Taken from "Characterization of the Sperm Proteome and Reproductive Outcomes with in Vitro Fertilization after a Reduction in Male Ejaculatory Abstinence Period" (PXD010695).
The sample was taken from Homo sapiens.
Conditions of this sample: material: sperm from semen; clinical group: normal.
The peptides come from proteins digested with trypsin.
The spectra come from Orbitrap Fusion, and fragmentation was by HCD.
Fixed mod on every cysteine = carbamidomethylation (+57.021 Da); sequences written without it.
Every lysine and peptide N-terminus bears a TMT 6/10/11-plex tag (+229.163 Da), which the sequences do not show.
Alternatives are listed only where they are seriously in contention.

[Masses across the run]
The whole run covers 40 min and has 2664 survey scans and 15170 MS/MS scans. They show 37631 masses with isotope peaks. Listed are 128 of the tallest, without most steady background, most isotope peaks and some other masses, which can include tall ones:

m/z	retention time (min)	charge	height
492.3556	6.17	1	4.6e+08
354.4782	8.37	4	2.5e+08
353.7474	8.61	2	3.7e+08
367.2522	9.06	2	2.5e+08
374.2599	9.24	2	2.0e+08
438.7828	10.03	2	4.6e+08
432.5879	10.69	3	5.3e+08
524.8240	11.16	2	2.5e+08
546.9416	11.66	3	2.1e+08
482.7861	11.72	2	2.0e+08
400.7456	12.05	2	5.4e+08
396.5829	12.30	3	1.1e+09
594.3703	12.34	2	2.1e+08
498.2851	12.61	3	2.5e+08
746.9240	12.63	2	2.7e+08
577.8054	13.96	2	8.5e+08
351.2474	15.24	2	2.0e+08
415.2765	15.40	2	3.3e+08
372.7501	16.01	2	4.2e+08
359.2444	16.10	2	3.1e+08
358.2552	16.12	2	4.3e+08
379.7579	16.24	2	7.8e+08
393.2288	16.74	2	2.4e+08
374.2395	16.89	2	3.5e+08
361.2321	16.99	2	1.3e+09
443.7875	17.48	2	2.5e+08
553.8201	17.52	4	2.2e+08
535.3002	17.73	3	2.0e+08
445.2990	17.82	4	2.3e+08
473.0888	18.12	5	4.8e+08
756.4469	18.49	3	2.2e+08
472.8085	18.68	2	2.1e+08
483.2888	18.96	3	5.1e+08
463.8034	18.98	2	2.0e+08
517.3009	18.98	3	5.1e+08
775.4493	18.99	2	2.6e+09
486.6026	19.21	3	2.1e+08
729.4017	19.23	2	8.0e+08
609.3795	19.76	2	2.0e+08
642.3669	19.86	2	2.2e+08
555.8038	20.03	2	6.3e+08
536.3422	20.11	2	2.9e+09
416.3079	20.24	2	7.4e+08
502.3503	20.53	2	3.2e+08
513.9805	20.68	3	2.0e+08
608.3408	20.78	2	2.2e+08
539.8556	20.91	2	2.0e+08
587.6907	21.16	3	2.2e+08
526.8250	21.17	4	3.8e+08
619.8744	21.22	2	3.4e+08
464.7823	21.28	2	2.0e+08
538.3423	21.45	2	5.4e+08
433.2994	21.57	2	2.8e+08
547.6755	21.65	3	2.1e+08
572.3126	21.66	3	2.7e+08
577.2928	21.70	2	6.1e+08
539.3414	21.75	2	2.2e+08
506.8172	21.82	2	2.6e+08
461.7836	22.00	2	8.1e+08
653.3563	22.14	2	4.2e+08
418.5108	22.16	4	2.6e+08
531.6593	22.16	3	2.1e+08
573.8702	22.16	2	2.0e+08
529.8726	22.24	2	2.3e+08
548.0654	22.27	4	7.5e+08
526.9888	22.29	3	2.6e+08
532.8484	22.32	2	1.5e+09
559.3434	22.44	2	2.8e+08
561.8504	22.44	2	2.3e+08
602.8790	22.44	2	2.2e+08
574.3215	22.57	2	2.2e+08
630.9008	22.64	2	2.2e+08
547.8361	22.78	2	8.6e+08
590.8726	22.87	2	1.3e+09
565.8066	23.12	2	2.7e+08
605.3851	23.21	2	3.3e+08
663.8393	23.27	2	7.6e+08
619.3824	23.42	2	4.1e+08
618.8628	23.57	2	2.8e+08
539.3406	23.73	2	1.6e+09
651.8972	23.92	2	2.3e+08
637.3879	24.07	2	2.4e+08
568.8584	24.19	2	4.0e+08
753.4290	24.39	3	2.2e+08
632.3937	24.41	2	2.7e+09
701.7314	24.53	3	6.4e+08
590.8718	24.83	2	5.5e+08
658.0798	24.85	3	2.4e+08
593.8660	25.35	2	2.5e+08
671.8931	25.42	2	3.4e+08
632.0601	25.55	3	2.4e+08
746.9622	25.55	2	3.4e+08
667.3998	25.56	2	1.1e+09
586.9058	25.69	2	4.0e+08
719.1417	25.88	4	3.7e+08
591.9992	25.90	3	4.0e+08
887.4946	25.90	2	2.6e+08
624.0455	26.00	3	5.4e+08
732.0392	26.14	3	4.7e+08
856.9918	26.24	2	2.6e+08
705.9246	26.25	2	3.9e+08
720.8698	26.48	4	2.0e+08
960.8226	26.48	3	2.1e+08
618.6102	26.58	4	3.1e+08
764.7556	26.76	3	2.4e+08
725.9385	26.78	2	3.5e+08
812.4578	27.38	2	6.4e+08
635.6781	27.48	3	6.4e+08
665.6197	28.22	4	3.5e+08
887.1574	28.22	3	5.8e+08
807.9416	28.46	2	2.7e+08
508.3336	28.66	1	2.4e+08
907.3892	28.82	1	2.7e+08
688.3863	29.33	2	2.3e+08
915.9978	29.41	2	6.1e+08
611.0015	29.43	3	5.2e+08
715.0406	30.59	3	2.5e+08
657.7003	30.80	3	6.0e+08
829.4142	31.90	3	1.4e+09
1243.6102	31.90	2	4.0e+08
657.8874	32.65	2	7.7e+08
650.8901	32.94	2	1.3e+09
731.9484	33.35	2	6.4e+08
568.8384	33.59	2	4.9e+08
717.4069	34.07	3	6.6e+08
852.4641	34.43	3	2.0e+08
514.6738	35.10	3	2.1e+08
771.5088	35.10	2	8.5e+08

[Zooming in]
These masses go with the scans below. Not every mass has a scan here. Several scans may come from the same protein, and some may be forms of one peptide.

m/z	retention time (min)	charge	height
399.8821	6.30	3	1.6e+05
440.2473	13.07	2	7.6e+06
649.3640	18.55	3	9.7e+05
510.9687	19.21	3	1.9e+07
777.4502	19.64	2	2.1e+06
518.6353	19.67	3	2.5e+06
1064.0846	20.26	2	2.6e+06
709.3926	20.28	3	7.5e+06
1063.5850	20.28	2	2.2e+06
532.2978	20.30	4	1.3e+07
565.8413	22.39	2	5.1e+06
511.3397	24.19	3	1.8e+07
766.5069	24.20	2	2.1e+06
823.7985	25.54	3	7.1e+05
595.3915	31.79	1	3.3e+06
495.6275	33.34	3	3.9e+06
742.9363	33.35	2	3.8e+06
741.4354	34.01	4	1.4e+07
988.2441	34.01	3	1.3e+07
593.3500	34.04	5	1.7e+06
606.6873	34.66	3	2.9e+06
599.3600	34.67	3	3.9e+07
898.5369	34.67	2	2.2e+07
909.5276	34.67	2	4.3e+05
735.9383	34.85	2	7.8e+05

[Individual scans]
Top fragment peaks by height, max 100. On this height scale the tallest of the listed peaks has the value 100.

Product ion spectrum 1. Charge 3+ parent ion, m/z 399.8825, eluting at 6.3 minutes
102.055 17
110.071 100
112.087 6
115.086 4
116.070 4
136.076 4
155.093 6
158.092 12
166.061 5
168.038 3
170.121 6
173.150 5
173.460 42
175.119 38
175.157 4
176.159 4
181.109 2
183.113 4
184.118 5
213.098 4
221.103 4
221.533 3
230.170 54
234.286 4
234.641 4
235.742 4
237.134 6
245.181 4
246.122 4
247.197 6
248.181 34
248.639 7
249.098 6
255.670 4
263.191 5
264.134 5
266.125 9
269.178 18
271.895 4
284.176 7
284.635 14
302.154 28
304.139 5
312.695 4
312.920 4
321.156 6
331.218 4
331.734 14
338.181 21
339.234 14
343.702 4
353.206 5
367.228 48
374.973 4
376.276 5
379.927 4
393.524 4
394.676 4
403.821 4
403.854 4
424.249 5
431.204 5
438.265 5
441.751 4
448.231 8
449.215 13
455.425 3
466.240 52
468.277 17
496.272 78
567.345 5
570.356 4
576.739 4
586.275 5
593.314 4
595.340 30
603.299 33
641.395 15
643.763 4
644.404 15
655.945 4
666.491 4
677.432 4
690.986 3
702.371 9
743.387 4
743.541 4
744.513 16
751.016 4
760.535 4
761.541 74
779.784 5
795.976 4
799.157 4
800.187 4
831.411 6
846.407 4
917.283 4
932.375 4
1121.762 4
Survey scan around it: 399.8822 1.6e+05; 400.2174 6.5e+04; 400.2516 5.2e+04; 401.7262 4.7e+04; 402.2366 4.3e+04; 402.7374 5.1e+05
Assignments: 175.119 y1 +R | 338.181 y2 +Y | 466.240 y3 +Q | 603.299 y4 +H | 302.154 y4(2+) | 702.371 y5 +V | 831.411 y6 +E | 367.228 b1 +H | 184.118 b1(2+) | 496.272 b2 +E | 248.639 b2(2+) | 595.340 b3 +V | 158.092 y1-NH3 | 321.156 y2-NH3 | 448.231 y3-H2O | 449.215 y3-NH3 | 586.275 y4-NH3 | 339.234 a1 | 468.277 a2 | 567.345 a3 | 237.134 int. VH | 266.125 int. HQ | 102.055 immonium E | 110.071 immonium H | 112.087 immonium R-NH3 | 136.076 immonium Y | 230.170 tag ion
Assignment: HEVHQYR
Confidence: almost certain
Also possible: n/a
Protein: Dual specificity protein phosphatase 22 (DUSP22, Q9NRW4)

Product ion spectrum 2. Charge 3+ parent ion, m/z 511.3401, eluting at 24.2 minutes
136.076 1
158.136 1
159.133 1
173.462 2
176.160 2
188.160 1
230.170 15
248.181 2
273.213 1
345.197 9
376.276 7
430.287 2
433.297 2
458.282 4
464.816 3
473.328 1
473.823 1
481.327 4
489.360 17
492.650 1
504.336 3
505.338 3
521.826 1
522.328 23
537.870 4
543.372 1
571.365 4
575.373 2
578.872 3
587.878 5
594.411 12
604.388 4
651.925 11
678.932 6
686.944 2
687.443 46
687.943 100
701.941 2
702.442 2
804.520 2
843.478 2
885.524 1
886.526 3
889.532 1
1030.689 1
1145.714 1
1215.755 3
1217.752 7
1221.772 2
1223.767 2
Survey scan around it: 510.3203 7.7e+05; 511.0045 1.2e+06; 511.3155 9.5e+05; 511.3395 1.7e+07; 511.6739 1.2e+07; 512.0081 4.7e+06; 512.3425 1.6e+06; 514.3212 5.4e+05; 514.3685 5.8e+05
Assignments: 376.276 y1 +K | 489.360 y2 +L | 604.388 y3 +D | 481.327 y4(2+) +K | 537.870 y5(2+) +I | 594.411 y6(2+) +L | 345.197 b1 +D | 458.282 b2 +L | 571.365 b3 +I | 464.816 b4(2+) +K | 522.328 b5(2+) +D | 578.872 b6(2+) +L | 430.287 a2 | 543.372 a3 | 505.338 prec-H2O(3+) | 230.170 tag ion
Assignment: DLIKDLK
Confidence: highly likely
Also possible: n/a
Protein: Annexin A11 (ANXA11, P50995) (or a close relative)

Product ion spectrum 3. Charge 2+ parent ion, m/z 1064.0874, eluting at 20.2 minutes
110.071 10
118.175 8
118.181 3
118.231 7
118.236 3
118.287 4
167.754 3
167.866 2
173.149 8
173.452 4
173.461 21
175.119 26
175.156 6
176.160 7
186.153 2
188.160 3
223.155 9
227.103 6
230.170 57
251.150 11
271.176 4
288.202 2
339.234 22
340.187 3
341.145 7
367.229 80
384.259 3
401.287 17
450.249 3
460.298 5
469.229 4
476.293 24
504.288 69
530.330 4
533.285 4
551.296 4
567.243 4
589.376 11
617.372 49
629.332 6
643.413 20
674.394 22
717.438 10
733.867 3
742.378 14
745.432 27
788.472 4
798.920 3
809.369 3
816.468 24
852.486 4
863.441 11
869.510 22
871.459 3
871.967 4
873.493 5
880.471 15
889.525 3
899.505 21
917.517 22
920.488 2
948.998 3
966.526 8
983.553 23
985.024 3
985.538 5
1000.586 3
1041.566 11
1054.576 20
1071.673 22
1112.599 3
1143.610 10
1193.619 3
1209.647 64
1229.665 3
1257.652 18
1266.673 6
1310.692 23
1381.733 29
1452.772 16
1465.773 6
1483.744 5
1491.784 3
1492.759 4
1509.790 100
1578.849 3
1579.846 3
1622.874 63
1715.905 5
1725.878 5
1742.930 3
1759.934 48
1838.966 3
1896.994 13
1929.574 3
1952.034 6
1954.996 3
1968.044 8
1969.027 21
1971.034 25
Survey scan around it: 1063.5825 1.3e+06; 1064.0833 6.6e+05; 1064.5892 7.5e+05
Assignments: 175.119 y1 +R | 288.202 y2 +L | 401.287 y3 +L | 530.330 y4 +E | 643.413 y5 +I | 869.510 y7 +PE | 983.553 y8 +N | 1112.599 y9 +E | 1209.647 y10 +P | 1310.692 y11 +T | 1381.733 y12 +A | 1452.772 y13 +A | 1509.790 y14 +G | 1622.874 y15 +L | 1759.934 y16 +H | 880.471 y16(2+) | 367.229 b1 +H | 504.288 b2 +H | 617.372 b3 +L | 674.394 b4 +G | 745.432 b5 +A | 816.468 b6 +A | 917.517 b7 +T | 1143.610 b9 +PE | 1257.652 b10 +N | 629.332 b10(2+) | 1483.744 b12 +PE | 742.378 b12(2+) | 798.920 b13(2+) +I | 1725.878 b14 +E | 863.441 b14(2+) | 1838.966 b15 +L | 1952.034 b16 +L | 271.176 y2-NH3 | 384.259 y3-NH3 | 852.486 y7-NH3 | 966.526 y8-NH3 | 1491.784 y14-H2O | 1492.759 y14-NH3 | 871.459 y16-H2O(2+) | 899.505 b7-H2O | 733.867 b12-NH3(2+) | 339.234 a1 | 476.293 a2 | 589.376 a3 | 717.438 a5 | 788.472 a6 | 889.525 a7 | 1229.665 a10 | 1054.576 prec-H2O(2+) | 223.155 int. HL-CO | 227.103 int. PE | 251.150 int. HL | 340.187 int. PEI | 341.145 int. PEN | 469.229 int. PEIE | 567.243 int. PENPE | 110.071 immonium H | 230.170 tag ion | 871.967 y16-H2O(2+)+i
Assignment: HHLGAATPENPEIELLR at M+1
Confidence: almost certain
Also possible: n/a
Protein: c-Myc-binding protein (MYCBP, Q99417)

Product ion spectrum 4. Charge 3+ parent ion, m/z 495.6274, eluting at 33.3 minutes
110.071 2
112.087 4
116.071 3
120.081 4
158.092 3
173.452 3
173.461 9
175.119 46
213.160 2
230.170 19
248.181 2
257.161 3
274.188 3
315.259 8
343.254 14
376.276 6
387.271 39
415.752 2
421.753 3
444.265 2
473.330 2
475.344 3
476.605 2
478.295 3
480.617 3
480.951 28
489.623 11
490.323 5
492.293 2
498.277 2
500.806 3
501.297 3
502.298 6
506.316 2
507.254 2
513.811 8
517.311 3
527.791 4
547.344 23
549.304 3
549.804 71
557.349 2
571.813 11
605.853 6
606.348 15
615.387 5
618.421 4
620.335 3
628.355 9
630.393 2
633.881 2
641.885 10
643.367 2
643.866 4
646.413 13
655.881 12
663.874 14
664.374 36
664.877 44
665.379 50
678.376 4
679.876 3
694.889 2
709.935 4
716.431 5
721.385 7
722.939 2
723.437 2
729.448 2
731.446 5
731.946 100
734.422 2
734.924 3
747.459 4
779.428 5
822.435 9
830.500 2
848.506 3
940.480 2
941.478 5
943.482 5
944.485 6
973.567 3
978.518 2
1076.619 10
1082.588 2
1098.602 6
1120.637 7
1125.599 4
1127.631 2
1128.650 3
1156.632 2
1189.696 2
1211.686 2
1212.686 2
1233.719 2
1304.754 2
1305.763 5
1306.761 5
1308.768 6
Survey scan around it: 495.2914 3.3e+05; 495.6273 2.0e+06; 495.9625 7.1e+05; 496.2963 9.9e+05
Assignments: 175.119 y1 +R | 274.188 y2 +V | 387.271 y3 +I | 498.277 y9(2+) | 571.813 y10(2+) +F | 343.254 b1 +I | 490.323 b2 +F | 547.344 b3 +G | 646.413 b4 +V | 747.459 b5 +T | 848.506 b6 +T | 1098.602 b8 +LD[Cation:Na] | 1211.686 b9 +I | 158.092 y1-NH3 | 257.161 y2-NH3 | 507.254 y4-NH3 | 620.335 y5-NH3 | 721.385 y6-NH3 | 822.435 y7-NH3 | 978.518 y9-NH3 | 1125.599 y10-NH3 | 729.448 b5-H2O | 830.500 b6-H2O | 315.259 a1 | 618.421 a4 | 489.623 prec-H2O(3+) | 112.087 immonium R-NH3 | 120.081 immonium F | 230.170 tag ion | 1212.686 b9+i
Assignment: IFGVTTLDIVR and a sodium ion in place of a proton (+21.982 Da), position not fixed by the fragments
Confidence: highly likely
Also possible: n/a
Protein: Malate dehydrogenase, mitochondrial (MDH2, P40926)

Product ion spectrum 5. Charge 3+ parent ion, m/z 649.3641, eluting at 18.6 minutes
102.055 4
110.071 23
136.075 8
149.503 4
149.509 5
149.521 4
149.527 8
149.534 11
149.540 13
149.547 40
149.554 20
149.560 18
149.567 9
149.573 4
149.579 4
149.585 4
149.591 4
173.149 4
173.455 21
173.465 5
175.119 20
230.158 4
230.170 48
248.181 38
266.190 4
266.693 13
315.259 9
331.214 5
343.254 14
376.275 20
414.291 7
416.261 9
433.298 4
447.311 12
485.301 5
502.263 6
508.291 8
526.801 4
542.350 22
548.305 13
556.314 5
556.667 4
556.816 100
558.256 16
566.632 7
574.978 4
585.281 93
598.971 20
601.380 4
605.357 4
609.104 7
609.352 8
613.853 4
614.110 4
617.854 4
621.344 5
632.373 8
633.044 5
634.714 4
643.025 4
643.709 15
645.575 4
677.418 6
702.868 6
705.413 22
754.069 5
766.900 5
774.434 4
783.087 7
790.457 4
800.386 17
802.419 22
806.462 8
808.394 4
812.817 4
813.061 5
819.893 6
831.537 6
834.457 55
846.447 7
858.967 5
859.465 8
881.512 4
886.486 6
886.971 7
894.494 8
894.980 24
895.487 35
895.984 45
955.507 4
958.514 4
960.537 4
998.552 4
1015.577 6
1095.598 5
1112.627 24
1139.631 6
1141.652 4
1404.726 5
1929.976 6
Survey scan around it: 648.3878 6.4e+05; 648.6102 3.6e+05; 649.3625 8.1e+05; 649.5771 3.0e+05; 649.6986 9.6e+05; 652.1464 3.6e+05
Assignments: 175.119 y1 +R | 266.693 y2(2+) +K | 331.214 y3(2+) +E | 790.457 y4 +E | 1015.577 y6 +PQ | 508.291 y6(2+) | 1112.627 y7 +P | 556.816 y7(2+) | 621.344 y8(2+) +E | 1404.726 y9 +Y | 702.868 y9(2+) | 766.900 y10(2+) +Q | 802.419 y11(2+) +A | 343.254 b1 +L | 414.291 b2 +A | 542.350 b3 +Q | 705.413 b4 +Y | 834.457 b5 +E | 886.486 b11(2+) | 998.552 y6-NH3 | 1095.598 y7-NH3 | 548.305 y7-NH3(2+) | 315.259 a1 | 677.418 a4 | 806.462 a5 | 102.055 immonium E | 136.075 immonium Y | 230.170 tag ion
Assignment: LAQYEPPQEEKR
Confidence: almost certain
Also possible: n/a
Protein: c-Myc-binding protein (MYCBP, Q99417)

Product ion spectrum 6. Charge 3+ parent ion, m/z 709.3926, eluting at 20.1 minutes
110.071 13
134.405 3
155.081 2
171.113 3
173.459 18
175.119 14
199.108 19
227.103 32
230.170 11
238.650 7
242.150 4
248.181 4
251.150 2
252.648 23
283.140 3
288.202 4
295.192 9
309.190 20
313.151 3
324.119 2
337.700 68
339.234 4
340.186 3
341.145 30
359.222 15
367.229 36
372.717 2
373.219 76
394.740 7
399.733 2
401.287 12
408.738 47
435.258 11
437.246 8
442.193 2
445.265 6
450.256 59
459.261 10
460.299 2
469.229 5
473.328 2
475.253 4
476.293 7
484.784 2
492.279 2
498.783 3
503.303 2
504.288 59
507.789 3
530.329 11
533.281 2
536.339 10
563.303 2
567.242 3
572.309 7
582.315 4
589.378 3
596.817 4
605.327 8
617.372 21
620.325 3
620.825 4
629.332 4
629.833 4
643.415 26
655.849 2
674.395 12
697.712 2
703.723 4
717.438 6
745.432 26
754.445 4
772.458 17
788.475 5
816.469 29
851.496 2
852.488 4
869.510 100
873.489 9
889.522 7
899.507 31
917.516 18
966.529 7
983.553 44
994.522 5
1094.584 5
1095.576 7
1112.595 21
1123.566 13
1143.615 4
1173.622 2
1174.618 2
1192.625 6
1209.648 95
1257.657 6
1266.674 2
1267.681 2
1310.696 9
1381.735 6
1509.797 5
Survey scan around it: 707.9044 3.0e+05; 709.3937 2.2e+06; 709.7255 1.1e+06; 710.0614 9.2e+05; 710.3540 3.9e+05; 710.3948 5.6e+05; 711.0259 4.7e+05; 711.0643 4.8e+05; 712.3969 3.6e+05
Assignments: 175.119 y1 +R | 288.202 y2 +L | 401.287 y3 +L | 530.329 y4 +E | 643.415 y5 +I | 772.458 y6 +E | 869.510 y7 +P | 435.258 y7(2+) | 983.553 y8 +N | 492.279 y8(2+) | 1112.595 y9 +E | 1209.648 y10 +P | 605.327 y10(2+) | 1310.696 y11 +T | 655.849 y11(2+) | 1381.735 y12 +A | 1509.797 y14 +GA | 367.229 b1 +H | 504.288 b2 +H | 252.648 b2(2+) | 617.372 b3 +L | 309.190 b3(2+) | 674.395 b4 +G | 337.700 b4(2+) | 745.432 b5 +A | 373.219 b5(2+) | 816.469 b6 +A | 408.738 b6(2+) | 917.516 b7 +T | 459.261 b7(2+) | 507.789 b8(2+) +P | 1143.615 b9 +E | 572.309 b9(2+) | 1257.657 b10 +N | 629.332 b10(2+) | 754.445 y6-H2O | 851.496 y7-H2O | 852.488 y7-NH3 | 966.529 y8-NH3 | 1094.584 y9-H2O | 1095.576 y9-NH3 | 1192.625 y10-NH3 | 596.817 y10-NH3(2+) | 399.733 b6-H2O(2+) | 899.507 b7-H2O | 450.256 b7-H2O(2+) | 498.783 b8-H2O(2+) | 563.303 b9-H2O(2+) | 620.325 b10-H2O(2+) | 339.234 a1 | 476.293 a2 | 589.378 a3 | 717.438 a5 | 788.475 a6 | 889.522 a7 | 171.113 int. LG | 199.108 int. TP | 227.103 int. PE | 242.150 int. LGA | 251.150 int. HL | 340.186 int. PEI | 341.145 int. PEN | 442.193 int. TPEN | 469.229 int. PEIE | 567.242 int. PENPE | 582.315 int. PEIEL | 110.071 immonium H | 230.170 tag ion | 620.825 b10-H2O(2+)+i | 629.833 b10(2+)+i
Assignment: HHLGAATPENPEIELLR
Confidence: almost certain
Also possible: n/a
Protein: c-Myc-binding protein (MYCBP, Q99417)

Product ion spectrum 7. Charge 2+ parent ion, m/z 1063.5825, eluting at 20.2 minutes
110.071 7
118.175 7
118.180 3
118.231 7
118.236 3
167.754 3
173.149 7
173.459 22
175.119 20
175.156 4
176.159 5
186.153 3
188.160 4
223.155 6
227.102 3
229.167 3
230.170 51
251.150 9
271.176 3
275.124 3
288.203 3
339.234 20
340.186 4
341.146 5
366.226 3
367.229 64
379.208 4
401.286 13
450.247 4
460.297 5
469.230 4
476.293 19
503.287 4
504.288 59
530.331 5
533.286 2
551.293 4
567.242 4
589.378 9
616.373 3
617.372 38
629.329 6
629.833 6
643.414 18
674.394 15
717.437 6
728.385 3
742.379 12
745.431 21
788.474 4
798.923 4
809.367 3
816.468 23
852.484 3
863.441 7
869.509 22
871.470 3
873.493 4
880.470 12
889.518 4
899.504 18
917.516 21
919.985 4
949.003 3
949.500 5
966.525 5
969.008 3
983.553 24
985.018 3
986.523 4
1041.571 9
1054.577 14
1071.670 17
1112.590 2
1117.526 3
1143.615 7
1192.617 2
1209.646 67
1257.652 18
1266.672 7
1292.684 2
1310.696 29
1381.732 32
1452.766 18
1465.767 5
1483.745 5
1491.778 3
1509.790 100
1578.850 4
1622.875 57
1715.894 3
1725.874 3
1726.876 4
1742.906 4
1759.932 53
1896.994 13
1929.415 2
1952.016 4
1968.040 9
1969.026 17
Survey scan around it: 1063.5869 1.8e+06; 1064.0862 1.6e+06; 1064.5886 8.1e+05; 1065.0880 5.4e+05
Same neutral mass as scan 6, in a different charge state and at about the same time. Shared peaks include scan 6's y5, y7, y8, y9, y10, y11, y12 and y14.
Assignments: 175.119 y1 +R | 288.203 y2 +L | 401.286 y3 +L | 530.331 y4 +E | 643.414 y5 +I | 869.509 y7 +PE | 983.553 y8 +N | 1112.590 y9 +E | 1209.646 y10 +P | 1310.696 y11 +T | 1381.732 y12 +A | 1452.766 y13 +A | 1509.790 y14 +G | 1622.875 y15 +L | 1759.932 y16 +H | 880.470 y16(2+) | 367.229 b1 +H | 504.288 b2 +H | 617.372 b3 +L | 674.394 b4 +G | 745.431 b5 +A | 816.468 b6 +A | 917.516 b7 +T | 1143.615 b9 +PE | 1257.652 b10 +N | 629.329 b10(2+) | 1483.745 b12 +PE | 742.379 b12(2+) | 798.923 b13(2+) +I | 1725.874 b14 +E | 863.441 b14(2+) | 919.985 b15(2+) +L | 271.176 y2-NH3 | 852.484 y7-NH3 | 966.525 y8-NH3 | 1192.617 y10-NH3 | 1292.684 y11-H2O | 1491.778 y14-H2O | 1742.906 y16-NH3 | 871.470 y16-H2O(2+) | 899.504 b7-H2O | 339.234 a1 | 476.293 a2 | 589.378 a3 | 717.437 a5 | 788.474 a6 | 889.518 a7 | 1054.577 prec-H2O(2+) | 223.155 int. HL-CO | 227.102 int. PE | 251.150 int. HL | 340.186 int. PEI | 341.146 int. PEN | 379.208 int. HLGA | 469.230 int. PEIE | 567.242 int. PENPE | 110.071 immonium H | 230.170 tag ion | 629.833 b10(2+)+i | 1726.876 b14+i
Assignment: HHLGAATPENPEIELLR
Confidence: almost certain
Also possible: n/a
Protein: c-Myc-binding protein (MYCBP, Q99417)

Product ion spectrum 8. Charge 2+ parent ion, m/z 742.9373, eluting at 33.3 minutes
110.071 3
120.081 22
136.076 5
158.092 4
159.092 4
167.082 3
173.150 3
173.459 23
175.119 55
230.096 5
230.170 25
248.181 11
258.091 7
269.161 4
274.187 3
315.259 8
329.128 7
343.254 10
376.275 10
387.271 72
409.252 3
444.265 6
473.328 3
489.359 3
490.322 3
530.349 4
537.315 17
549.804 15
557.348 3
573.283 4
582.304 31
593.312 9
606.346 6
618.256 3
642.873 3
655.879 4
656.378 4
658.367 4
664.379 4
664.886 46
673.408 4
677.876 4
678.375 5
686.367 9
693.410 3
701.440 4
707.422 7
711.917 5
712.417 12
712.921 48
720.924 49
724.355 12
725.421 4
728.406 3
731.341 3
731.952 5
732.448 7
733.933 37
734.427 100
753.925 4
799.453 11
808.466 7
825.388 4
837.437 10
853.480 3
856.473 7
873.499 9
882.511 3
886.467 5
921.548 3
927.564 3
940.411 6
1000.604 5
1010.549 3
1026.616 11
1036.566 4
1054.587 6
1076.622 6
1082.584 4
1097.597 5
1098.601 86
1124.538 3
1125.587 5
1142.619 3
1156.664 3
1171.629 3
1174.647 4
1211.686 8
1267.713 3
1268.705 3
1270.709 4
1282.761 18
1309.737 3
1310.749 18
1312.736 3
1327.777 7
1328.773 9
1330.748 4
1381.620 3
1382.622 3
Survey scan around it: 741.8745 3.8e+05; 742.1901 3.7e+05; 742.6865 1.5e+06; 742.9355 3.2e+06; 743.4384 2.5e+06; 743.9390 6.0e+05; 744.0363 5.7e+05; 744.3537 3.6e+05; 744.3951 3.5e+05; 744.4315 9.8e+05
Same neutral mass as scan 4, at another charge and at about the same time. The peaks in common include scan 4's b1, b2, b8, b9, y1, y2 and y3.
Assignments: 175.119 y1 +R | 274.187 y2 +V | 387.271 y3 +I | 1142.619 y10 | 343.254 b1 +I | 490.322 b2 +F | 1098.601 b8 | 1211.686 b9 +I | 1310.749 b10 +V | 158.092 y1-NH3 | 1125.587 y10-NH3 | 315.259 a1 | 1282.761 a10 | 733.933 prec-H2O(2+) | 734.427 prec-NH3(2+) | 120.081 immonium F | 230.170 tag ion
Assignment: IFGVTTLDIVR and a sodium ion in place of a proton (+21.982 Da), position not fixed by the fragments
Confidence: highly likely
Also possible: n/a
Protein: Malate dehydrogenase, mitochondrial (MDH2, P40926)

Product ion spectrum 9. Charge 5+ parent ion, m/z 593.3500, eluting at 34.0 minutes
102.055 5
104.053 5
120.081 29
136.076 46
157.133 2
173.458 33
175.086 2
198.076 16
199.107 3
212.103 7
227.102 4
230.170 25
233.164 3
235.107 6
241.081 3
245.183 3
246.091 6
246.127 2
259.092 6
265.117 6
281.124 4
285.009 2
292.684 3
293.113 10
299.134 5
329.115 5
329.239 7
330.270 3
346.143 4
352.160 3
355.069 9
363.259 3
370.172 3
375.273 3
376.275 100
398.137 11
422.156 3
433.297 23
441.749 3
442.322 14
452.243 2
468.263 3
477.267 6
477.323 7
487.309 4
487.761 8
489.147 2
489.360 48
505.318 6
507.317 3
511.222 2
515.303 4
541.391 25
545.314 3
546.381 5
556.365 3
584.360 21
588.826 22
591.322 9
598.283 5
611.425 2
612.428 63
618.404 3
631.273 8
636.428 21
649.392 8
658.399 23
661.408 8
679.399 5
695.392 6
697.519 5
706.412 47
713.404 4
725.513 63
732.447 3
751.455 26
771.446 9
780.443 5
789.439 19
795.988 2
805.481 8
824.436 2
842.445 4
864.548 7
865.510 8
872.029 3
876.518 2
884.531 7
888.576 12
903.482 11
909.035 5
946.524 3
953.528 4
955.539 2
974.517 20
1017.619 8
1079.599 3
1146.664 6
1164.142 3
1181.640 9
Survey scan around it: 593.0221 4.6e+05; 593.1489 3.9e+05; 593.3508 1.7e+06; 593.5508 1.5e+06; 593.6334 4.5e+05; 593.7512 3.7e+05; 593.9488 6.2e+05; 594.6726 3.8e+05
Assignments: 376.275 y1 +K | 489.360 y2 +L | 245.183 y2(2+) | 636.428 y3 +F | 751.455 y4 +D | 795.988 y10(2+) | 909.035 y12(2+) +PE | 329.239 b1 +V | 442.322 b2 +L | 541.391 b3 +V | 612.428 b4 +A | 725.513 b5 +L | 888.576 b6 +Y | 1017.619 b7 +E | 1146.664 b8 +E | 865.510 b11(2+) +PEK | 1164.142 b17(2+) | 697.519 a5 | 199.107 int. EP-CO | 212.103 int. PN | 227.102 int. EP | 241.081 int. EE-H2O | 259.092 int. EE | 265.117 int. YE-CO | 281.124 int. PNS-H2O | 293.113 int. YE | 299.134 int. PNS | 370.172 int. PNSA | 422.156 int. YEE | 487.309 int. EK | 584.360 int. PEK | 598.283 int. PNSALD | 713.404 int. EPEK | 102.055 immonium E | 120.081 immonium F | 136.076 immonium Y | 230.170 tag ion
Assignment: VLVALYEEPEKPNSALDFLK
Confidence: almost certain
Also possible: n/a
Protein: c-Myc-binding protein (MYCBP, Q99417)
Likely co-fragmented peptide: IDSLMNAVGCLK [z=3] - 545.314 b3 | 649.392 y3 | 658.399 b4 | 706.412 y4 | 789.439 b5 | 805.481 y5 | 876.518 y6 | 903.482 b6 | 974.517 b7

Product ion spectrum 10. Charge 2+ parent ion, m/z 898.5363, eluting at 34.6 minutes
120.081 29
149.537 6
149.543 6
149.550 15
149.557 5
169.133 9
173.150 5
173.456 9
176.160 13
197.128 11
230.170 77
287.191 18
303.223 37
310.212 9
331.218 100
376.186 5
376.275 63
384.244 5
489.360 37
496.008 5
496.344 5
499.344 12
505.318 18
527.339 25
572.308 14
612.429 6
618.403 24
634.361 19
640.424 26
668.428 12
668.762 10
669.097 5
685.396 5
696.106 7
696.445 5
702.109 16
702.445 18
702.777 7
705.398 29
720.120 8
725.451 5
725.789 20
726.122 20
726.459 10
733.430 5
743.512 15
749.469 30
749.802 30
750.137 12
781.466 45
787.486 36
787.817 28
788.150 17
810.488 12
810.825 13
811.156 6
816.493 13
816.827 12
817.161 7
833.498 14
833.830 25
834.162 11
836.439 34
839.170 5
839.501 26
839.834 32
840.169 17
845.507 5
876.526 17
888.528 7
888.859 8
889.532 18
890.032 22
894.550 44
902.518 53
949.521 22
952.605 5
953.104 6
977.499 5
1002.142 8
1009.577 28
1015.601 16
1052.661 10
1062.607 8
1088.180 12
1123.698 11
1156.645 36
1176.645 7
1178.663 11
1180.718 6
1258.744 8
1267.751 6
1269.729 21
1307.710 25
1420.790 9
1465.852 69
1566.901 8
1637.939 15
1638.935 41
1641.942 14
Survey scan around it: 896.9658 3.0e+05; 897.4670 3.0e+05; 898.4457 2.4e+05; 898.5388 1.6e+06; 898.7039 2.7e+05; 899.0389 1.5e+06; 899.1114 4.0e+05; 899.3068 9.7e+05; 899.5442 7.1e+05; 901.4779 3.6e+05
Assignments: 376.275 y1 +K | 489.360 y2 +I | 618.403 y3 +E | 781.466 y4 +Y | 894.550 y5 +I | 1009.577 y6 +D | 1156.645 y7 +F | 1269.729 y8 +L | 1465.852 y10 +PV | 733.430 y10(2+) | 331.218 b1 +T | 527.339 b3 +PV | 640.424 b4 +L | 787.486 b5 +F | 902.518 b6 +D | 1015.601 b7 +I | 1178.663 b8 +Y | 1307.710 b9 +E | 1420.790 b10 +I | 303.223 a1 | 499.344 a3 | 612.429 a4 | 889.532 prec-H2O(2+) | 169.133 int. PV-CO | 197.128 int. PV | 310.212 int. PVL | 376.186 int. LFD | 572.308 int. PVLFD | 685.396 int. PVLFDI | 120.081 immonium F | 230.170 tag ion | 890.032 prec-H2O(2+)+i
Assignment: TPVLFDIYEIK
Confidence: almost certain
Also possible: n/a
Protein: Annexin A11 (ANXA11, P50995)

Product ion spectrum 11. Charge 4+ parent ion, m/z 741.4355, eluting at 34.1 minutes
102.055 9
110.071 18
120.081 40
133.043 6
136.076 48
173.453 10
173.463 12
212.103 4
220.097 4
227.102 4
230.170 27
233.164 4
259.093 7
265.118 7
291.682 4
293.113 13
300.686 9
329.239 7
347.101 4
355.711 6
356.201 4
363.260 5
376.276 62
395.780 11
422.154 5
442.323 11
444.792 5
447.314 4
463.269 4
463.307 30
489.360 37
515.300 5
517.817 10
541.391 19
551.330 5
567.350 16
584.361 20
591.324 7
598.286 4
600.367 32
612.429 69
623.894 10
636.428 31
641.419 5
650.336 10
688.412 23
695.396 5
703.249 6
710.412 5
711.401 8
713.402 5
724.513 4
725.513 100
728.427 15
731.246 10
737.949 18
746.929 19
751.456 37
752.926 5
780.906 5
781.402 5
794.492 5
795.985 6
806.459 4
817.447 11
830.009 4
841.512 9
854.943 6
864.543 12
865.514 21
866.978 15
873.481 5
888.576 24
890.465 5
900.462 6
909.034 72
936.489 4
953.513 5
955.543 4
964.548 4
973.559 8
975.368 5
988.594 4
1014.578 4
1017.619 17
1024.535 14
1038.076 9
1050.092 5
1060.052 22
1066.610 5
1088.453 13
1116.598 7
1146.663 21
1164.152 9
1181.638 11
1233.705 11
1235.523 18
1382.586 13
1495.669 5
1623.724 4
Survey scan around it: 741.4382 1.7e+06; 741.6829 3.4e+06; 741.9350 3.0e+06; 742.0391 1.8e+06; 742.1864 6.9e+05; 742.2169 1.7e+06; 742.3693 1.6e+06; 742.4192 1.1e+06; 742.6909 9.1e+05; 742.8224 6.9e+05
Same neutral mass as scan 9, in a different charge state and at about the same time. The peaks in common include scan 9's b11(2+), b17(2+), y1, y2, y3, y4, y10(2+) and y12(2+).
Assignments: 376.276 y1 +K | 489.360 y2 +L | 636.428 y3 +F | 751.456 y4 +D | 864.543 y5 +L | 1233.705 y9 | 795.985 y10(2+) +K | 909.034 y12(2+) +PE | 973.559 y13(2+) +E | 1038.076 y14(2+) +E | 329.239 b1 +V | 442.323 b2 +L | 541.391 b3 +V | 612.429 b4 +A | 725.513 b5 +L | 888.576 b6 +Y | 1017.619 b7 +E | 1146.663 b8 +E | 865.514 b11(2+) +PEK | 1014.578 b14(2+) +PNS | 1050.092 b15(2+) +A | 1164.152 b17(2+) +LD | 964.548 y13-H2O(2+) | 212.103 int. PN | 227.102 int. EP | 259.093 int. EE | 265.118 int. YE-CO | 293.113 int. YE | 422.154 int. YEE | 584.361 int. PEK | 598.286 int. PNSALD | 713.402 int. EPEK | 102.055 immonium E | 120.081 immonium F | 136.076 immonium Y | 230.170 tag ion
Assignment: VLVALYEEPEKPNSALDFLK
Confidence: almost certain
Also possible: n/a
Protein: c-Myc-binding protein (MYCBP, Q99417)

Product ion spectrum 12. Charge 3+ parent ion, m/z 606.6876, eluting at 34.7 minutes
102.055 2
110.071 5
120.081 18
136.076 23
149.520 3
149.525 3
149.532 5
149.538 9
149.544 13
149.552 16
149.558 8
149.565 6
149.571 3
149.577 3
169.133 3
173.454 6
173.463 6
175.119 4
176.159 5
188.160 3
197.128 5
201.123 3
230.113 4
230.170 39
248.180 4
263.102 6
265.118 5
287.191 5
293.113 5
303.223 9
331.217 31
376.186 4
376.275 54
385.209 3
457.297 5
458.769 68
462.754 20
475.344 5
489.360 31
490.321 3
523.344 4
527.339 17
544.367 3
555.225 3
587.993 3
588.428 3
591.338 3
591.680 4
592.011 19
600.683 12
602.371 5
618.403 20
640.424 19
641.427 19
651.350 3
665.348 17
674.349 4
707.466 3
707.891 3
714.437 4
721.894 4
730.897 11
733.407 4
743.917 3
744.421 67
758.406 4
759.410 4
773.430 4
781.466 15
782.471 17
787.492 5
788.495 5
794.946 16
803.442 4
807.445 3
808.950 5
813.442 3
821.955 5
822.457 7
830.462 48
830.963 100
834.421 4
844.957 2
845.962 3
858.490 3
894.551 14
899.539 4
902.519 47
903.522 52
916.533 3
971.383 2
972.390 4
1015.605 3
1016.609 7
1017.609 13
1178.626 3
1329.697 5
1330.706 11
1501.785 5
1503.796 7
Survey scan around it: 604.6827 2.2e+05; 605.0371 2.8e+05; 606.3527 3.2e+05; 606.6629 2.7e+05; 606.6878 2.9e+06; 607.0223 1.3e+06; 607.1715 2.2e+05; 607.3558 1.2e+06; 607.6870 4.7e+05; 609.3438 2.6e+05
Compared with scan 10, this peptide measures about 21.98 Da heavier. The peaks in common include scan 10's b1, b3, b4, b5, b6, b7, y1 and y2. Moved by the same mass, divided by the ion's charge: scan 10's b9 to 1329.697, y4 to 803.442, y5 to 916.533, y7 to 1178.626, y10(2+) to 744.421.
Assignments: 376.275 y1 +K | 489.360 y2 +I | 803.442 y4 +YE[Cation:Na] | 916.533 y5 +I | 458.769 y5(2+) | 1178.626 y7 +FD | 744.421 y10(2+) +PVL | 331.217 b1 +T | 527.339 b3 +PV | 640.424 b4 +L | 787.492 b5 +F | 902.519 b6 +D | 1015.605 b7 +I | 1329.697 b9 +YE[Cation:Na] | 303.223 a1 | 600.683 prec-H2O(3+) | 376.186 int. LFD | 120.081 immonium F | 136.076 immonium Y | 230.170 tag ion | 788.495 b5+i | 903.522 b6+i
Assignment: TPVLFDIYEIK + a sodium ion in place of a proton (+21.982 Da) (site open)
Confidence: highly likely
Also possible: n/a
Protein: Annexin A11 (ANXA11, P50995)

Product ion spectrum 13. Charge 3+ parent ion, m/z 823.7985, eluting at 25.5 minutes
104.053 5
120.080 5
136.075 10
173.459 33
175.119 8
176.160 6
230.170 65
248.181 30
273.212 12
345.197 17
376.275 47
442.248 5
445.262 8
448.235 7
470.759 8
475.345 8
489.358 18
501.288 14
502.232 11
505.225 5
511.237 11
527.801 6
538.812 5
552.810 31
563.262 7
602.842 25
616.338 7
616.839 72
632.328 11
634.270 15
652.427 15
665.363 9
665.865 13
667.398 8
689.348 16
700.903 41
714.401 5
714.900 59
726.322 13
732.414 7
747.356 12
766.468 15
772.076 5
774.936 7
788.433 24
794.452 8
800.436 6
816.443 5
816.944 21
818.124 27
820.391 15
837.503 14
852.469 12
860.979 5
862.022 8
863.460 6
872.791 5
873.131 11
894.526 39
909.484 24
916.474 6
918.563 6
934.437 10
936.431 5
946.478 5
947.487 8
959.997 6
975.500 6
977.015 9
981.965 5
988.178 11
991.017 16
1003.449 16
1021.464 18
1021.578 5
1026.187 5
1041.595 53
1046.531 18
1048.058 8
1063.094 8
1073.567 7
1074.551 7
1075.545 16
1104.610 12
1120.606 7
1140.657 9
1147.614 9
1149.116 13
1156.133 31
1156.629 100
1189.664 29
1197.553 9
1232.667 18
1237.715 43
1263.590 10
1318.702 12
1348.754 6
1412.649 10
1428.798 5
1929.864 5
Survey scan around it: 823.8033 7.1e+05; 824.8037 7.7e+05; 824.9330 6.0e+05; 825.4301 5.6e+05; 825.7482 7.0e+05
Assignments: 376.275 y1 +K | 489.358 y2 +I | 652.427 y3 +Y | 766.468 y4 +N | 837.503 y5 +A | 894.526 y6 +G | 1041.595 y7 +F | 1140.657 y8 +V | 1237.715 y9 +P | 862.022 y11(2+) +KQ | 918.563 y12(2+) +I | 1063.094 y14(2+) +CE | 345.197 b1 +D | 505.225 b2 +C | 634.270 b3 +E | 747.356 b4 +I | 1104.610 b5 +K | 552.810 b5(2+) | 1232.667 b6 +Q | 616.839 b6(2+) | 665.363 b7(2+) +P | 1428.798 b8 +V | 714.900 b8(2+) | 788.433 b9(2+) +F | 816.944 b10(2+) +G | 852.469 b11(2+) +A | 909.484 b12(2+) +N | 991.017 b13(2+) +Y | 1348.754 y10-NH3 | 818.124 prec-NH3(3+) | 120.080 immonium F | 136.075 immonium Y | 230.170 tag ion | 665.865 b7(2+)+i
Assignment: DCEIKQPVFGANYIK
Confidence: almost certain
Also possible: n/a
Protein: WW domain-binding protein 2 (WBP2, Q969T9)

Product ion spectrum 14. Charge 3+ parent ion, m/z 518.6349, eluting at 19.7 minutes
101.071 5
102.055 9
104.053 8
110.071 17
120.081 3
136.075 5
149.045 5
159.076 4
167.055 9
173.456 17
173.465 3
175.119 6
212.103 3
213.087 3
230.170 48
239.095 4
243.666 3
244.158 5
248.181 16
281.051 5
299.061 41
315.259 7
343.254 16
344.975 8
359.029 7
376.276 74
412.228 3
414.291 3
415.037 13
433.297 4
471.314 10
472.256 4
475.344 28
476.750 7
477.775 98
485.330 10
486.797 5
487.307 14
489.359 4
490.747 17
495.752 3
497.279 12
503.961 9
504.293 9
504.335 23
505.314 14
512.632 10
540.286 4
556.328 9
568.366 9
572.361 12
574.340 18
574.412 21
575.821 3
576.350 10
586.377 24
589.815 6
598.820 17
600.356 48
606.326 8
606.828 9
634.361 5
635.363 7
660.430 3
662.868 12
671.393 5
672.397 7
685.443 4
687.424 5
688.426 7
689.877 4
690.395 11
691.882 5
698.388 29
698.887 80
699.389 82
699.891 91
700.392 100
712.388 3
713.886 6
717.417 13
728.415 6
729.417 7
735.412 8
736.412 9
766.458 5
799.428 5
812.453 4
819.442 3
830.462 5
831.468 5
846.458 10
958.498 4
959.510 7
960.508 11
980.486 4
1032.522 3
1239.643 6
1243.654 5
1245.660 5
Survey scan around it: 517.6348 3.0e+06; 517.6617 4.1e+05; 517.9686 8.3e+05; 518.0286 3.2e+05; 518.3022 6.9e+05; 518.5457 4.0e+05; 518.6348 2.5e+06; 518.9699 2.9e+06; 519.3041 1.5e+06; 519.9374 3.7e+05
Assignments: 376.276 y1 +K | 475.344 y2 +V | 574.412 y3 +V | 477.775 y7(2+) | 606.326 y9(2+) +QE | 343.254 b1 +I | 471.314 b2 +Q | 600.356 b3 +E | 671.393 b4 +A | 728.415 b5 +G | 980.486 b7 +TE[Cation:Na] | 315.259 a1 | 572.361 a3 | 512.632 prec-H2O(3+) | 101.071 immonium Q | 102.055 immonium E | 230.170 tag ion | 606.828 y9(2+)+i
Assignment: IQEAGTEVVK and a sodium ion in place of a proton (+21.982 Da), position not fixed by the fragments
Confidence: highly likely
Also possible: n/a
Protein: Malate dehydrogenase, mitochondrial (MDH2, P40926)

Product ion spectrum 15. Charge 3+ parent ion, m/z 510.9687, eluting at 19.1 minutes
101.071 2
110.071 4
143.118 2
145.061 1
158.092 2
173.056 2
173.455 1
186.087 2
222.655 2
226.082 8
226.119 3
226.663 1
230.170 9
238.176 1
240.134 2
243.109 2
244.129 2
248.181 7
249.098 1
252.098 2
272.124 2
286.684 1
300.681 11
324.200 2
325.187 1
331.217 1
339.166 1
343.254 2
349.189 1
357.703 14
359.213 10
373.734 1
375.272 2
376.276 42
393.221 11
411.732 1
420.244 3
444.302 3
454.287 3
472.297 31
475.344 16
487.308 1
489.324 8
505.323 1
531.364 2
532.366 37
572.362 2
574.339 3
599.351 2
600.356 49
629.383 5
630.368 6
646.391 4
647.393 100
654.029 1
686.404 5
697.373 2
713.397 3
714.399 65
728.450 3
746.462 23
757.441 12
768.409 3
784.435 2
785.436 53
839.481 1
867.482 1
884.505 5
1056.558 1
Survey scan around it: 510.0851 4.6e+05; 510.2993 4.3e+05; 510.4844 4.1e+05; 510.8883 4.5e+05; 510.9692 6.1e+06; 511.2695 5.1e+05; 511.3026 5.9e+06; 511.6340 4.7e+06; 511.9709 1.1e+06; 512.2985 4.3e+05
Assignments: 376.276 y1 +K | 647.393 y4 +PSS | 324.200 y4(2+) | 746.462 y5 +V | 373.734 y5(2+) | 359.213 b1 +E | 714.399 b5 | 785.436 b6 +A | 884.505 b7 +V | 629.383 y4-H2O | 630.368 y4-NH3 | 728.450 y5-H2O | 697.373 b5-NH3 | 768.409 b6-NH3 | 867.482 b7-NH3 | 331.217 a1 | 686.404 a5 | 757.441 a6 | 158.092 int. GQ-CO | 186.087 int. GQ | 272.124 int. PSS | 101.071 immonium Q | 230.170 tag ion
Assignment: EGQAVAVPSSK
Confidence: almost certain
Also possible: n/a
Protein: Zinc finger protein basonuclin-2 (BNC2, Q6ZN30)

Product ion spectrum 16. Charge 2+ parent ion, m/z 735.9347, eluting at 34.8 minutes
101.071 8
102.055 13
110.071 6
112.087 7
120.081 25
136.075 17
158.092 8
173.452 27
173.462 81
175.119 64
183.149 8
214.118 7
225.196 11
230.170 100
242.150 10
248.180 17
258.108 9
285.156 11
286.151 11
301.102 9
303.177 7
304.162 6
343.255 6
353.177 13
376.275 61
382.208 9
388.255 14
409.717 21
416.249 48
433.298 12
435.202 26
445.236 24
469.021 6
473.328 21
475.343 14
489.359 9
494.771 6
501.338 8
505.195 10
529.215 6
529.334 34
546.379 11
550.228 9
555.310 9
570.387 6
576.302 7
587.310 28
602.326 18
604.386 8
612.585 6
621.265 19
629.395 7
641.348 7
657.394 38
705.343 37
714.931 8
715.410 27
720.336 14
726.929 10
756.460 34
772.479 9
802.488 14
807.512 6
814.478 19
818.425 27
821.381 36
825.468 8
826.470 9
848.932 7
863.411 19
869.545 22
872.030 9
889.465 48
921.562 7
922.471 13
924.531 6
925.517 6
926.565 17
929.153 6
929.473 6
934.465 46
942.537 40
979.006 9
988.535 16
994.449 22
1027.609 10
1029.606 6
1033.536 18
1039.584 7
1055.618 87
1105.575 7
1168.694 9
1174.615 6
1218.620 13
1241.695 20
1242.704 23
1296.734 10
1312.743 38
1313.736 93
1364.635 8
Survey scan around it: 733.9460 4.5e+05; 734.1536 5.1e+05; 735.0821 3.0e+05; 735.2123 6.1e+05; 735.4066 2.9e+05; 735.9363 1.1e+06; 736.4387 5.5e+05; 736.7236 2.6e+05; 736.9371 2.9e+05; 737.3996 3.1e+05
Assignments: 175.119 y1 +R | 303.177 y2 +Q | 602.326 y5 +GEL | 715.410 y6 +L | 814.478 y7 +V | 942.537 y8 +Q | 416.249 b1 +W | 529.334 b2 +L | 657.394 b3 +Q | 756.460 b4 +V | 869.545 b5 +L | 926.565 b6 +G | 1055.618 b7 +E | 1168.694 b8 +L | 158.092 y1-NH3 | 286.151 y2-NH3 | 924.531 y8-H2O | 925.517 y8-NH3 | 388.255 a1 | 501.338 a2 | 629.395 a3 | 1027.609 a7 | 726.929 prec-H2O(2+) | 101.071 immonium Q | 102.055 immonium E | 112.087 immonium R-NH3 | 230.170 tag ion
Assignment: WLQVLGELQR
Confidence: almost certain
Also possible: n/a
Protein: Serine/threonine-protein kinase MRCK gamma (CDC42BPG, Q6DT37)

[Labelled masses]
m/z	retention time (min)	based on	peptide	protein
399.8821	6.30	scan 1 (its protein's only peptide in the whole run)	HEVHQYR	DUSP22 (rests on one peptide)
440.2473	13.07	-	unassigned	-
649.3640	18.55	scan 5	LAQYEPPQEEKR	MYCBP
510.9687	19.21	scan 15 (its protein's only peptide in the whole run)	EGQAVAVPSSK	BNC2 (rests on one peptide)
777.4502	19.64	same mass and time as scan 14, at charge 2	IQEAGTEVVK plus a sodium ion in place of a proton (+21.982 Da), site not determined	MDH2
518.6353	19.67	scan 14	IQEAGTEVVK and a sodium ion in place of a proton (+21.982 Da), position not fixed by the fragments	MDH2
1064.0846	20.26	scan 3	HHLGAATPENPEIELLR at M+1	MYCBP
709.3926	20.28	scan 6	HHLGAATPENPEIELLR	MYCBP
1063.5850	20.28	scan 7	HHLGAATPENPEIELLR	MYCBP
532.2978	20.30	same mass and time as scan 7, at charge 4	HHLGAATPENPEIELLR	MYCBP
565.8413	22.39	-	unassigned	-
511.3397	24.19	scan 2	DLIKDLK	ANXA11 (or a close relative)
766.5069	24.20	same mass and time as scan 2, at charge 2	DLIKDLK	ANXA11 (or a close relative)
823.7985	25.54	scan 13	DCEIKQPVFGANYIK	WBP2
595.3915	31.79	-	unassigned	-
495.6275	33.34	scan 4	IFGVTTLDIVR + a sodium ion in place of a proton (+21.982 Da) (site open)	MDH2
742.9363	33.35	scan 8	IFGVTTLDIVR plus a sodium ion in place of a proton (+21.982 Da), site not determined	MDH2
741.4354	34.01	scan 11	VLVALYEEPEKPNSALDFLK	MYCBP
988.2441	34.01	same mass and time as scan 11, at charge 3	VLVALYEEPEKPNSALDFLK	MYCBP
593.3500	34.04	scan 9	VLVALYEEPEKPNSALDFLK	MYCBP
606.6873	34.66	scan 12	TPVLFDIYEIK with a sodium ion in place of a proton (+21.982 Da); the site is not settled	ANXA11
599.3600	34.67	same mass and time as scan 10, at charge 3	TPVLFDIYEIK	ANXA11
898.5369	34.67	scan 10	TPVLFDIYEIK	ANXA11
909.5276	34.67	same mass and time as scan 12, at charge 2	TPVLFDIYEIK plus a sodium ion in place of a proton (+21.982 Da), site not determined	ANXA11
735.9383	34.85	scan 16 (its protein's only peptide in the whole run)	WLQVLGELQR	CDC42BPG (rests on one peptide)

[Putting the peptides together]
- Scans 2, 10 and 12: 2 peptides of Annexin A11 (ANXA11, P50995). These scans cover residues 249-255 and 272-282 of its 505 residues. 1 of the peptides could also come from a close relative.
- Scans 3, 5, 6, 7, 9 and 11: 3 peptides of c-Myc-binding protein (MYCBP, Q99417). These scans cover residues 30-66 and 90-101 of its 103 residues.
- Scans 4, 8 and 14: 2 peptides of Malate dehydrogenase, mitochondrial (MDH2, P40926). These scans cover residues 166-176 and 230-239 of its 338 residues.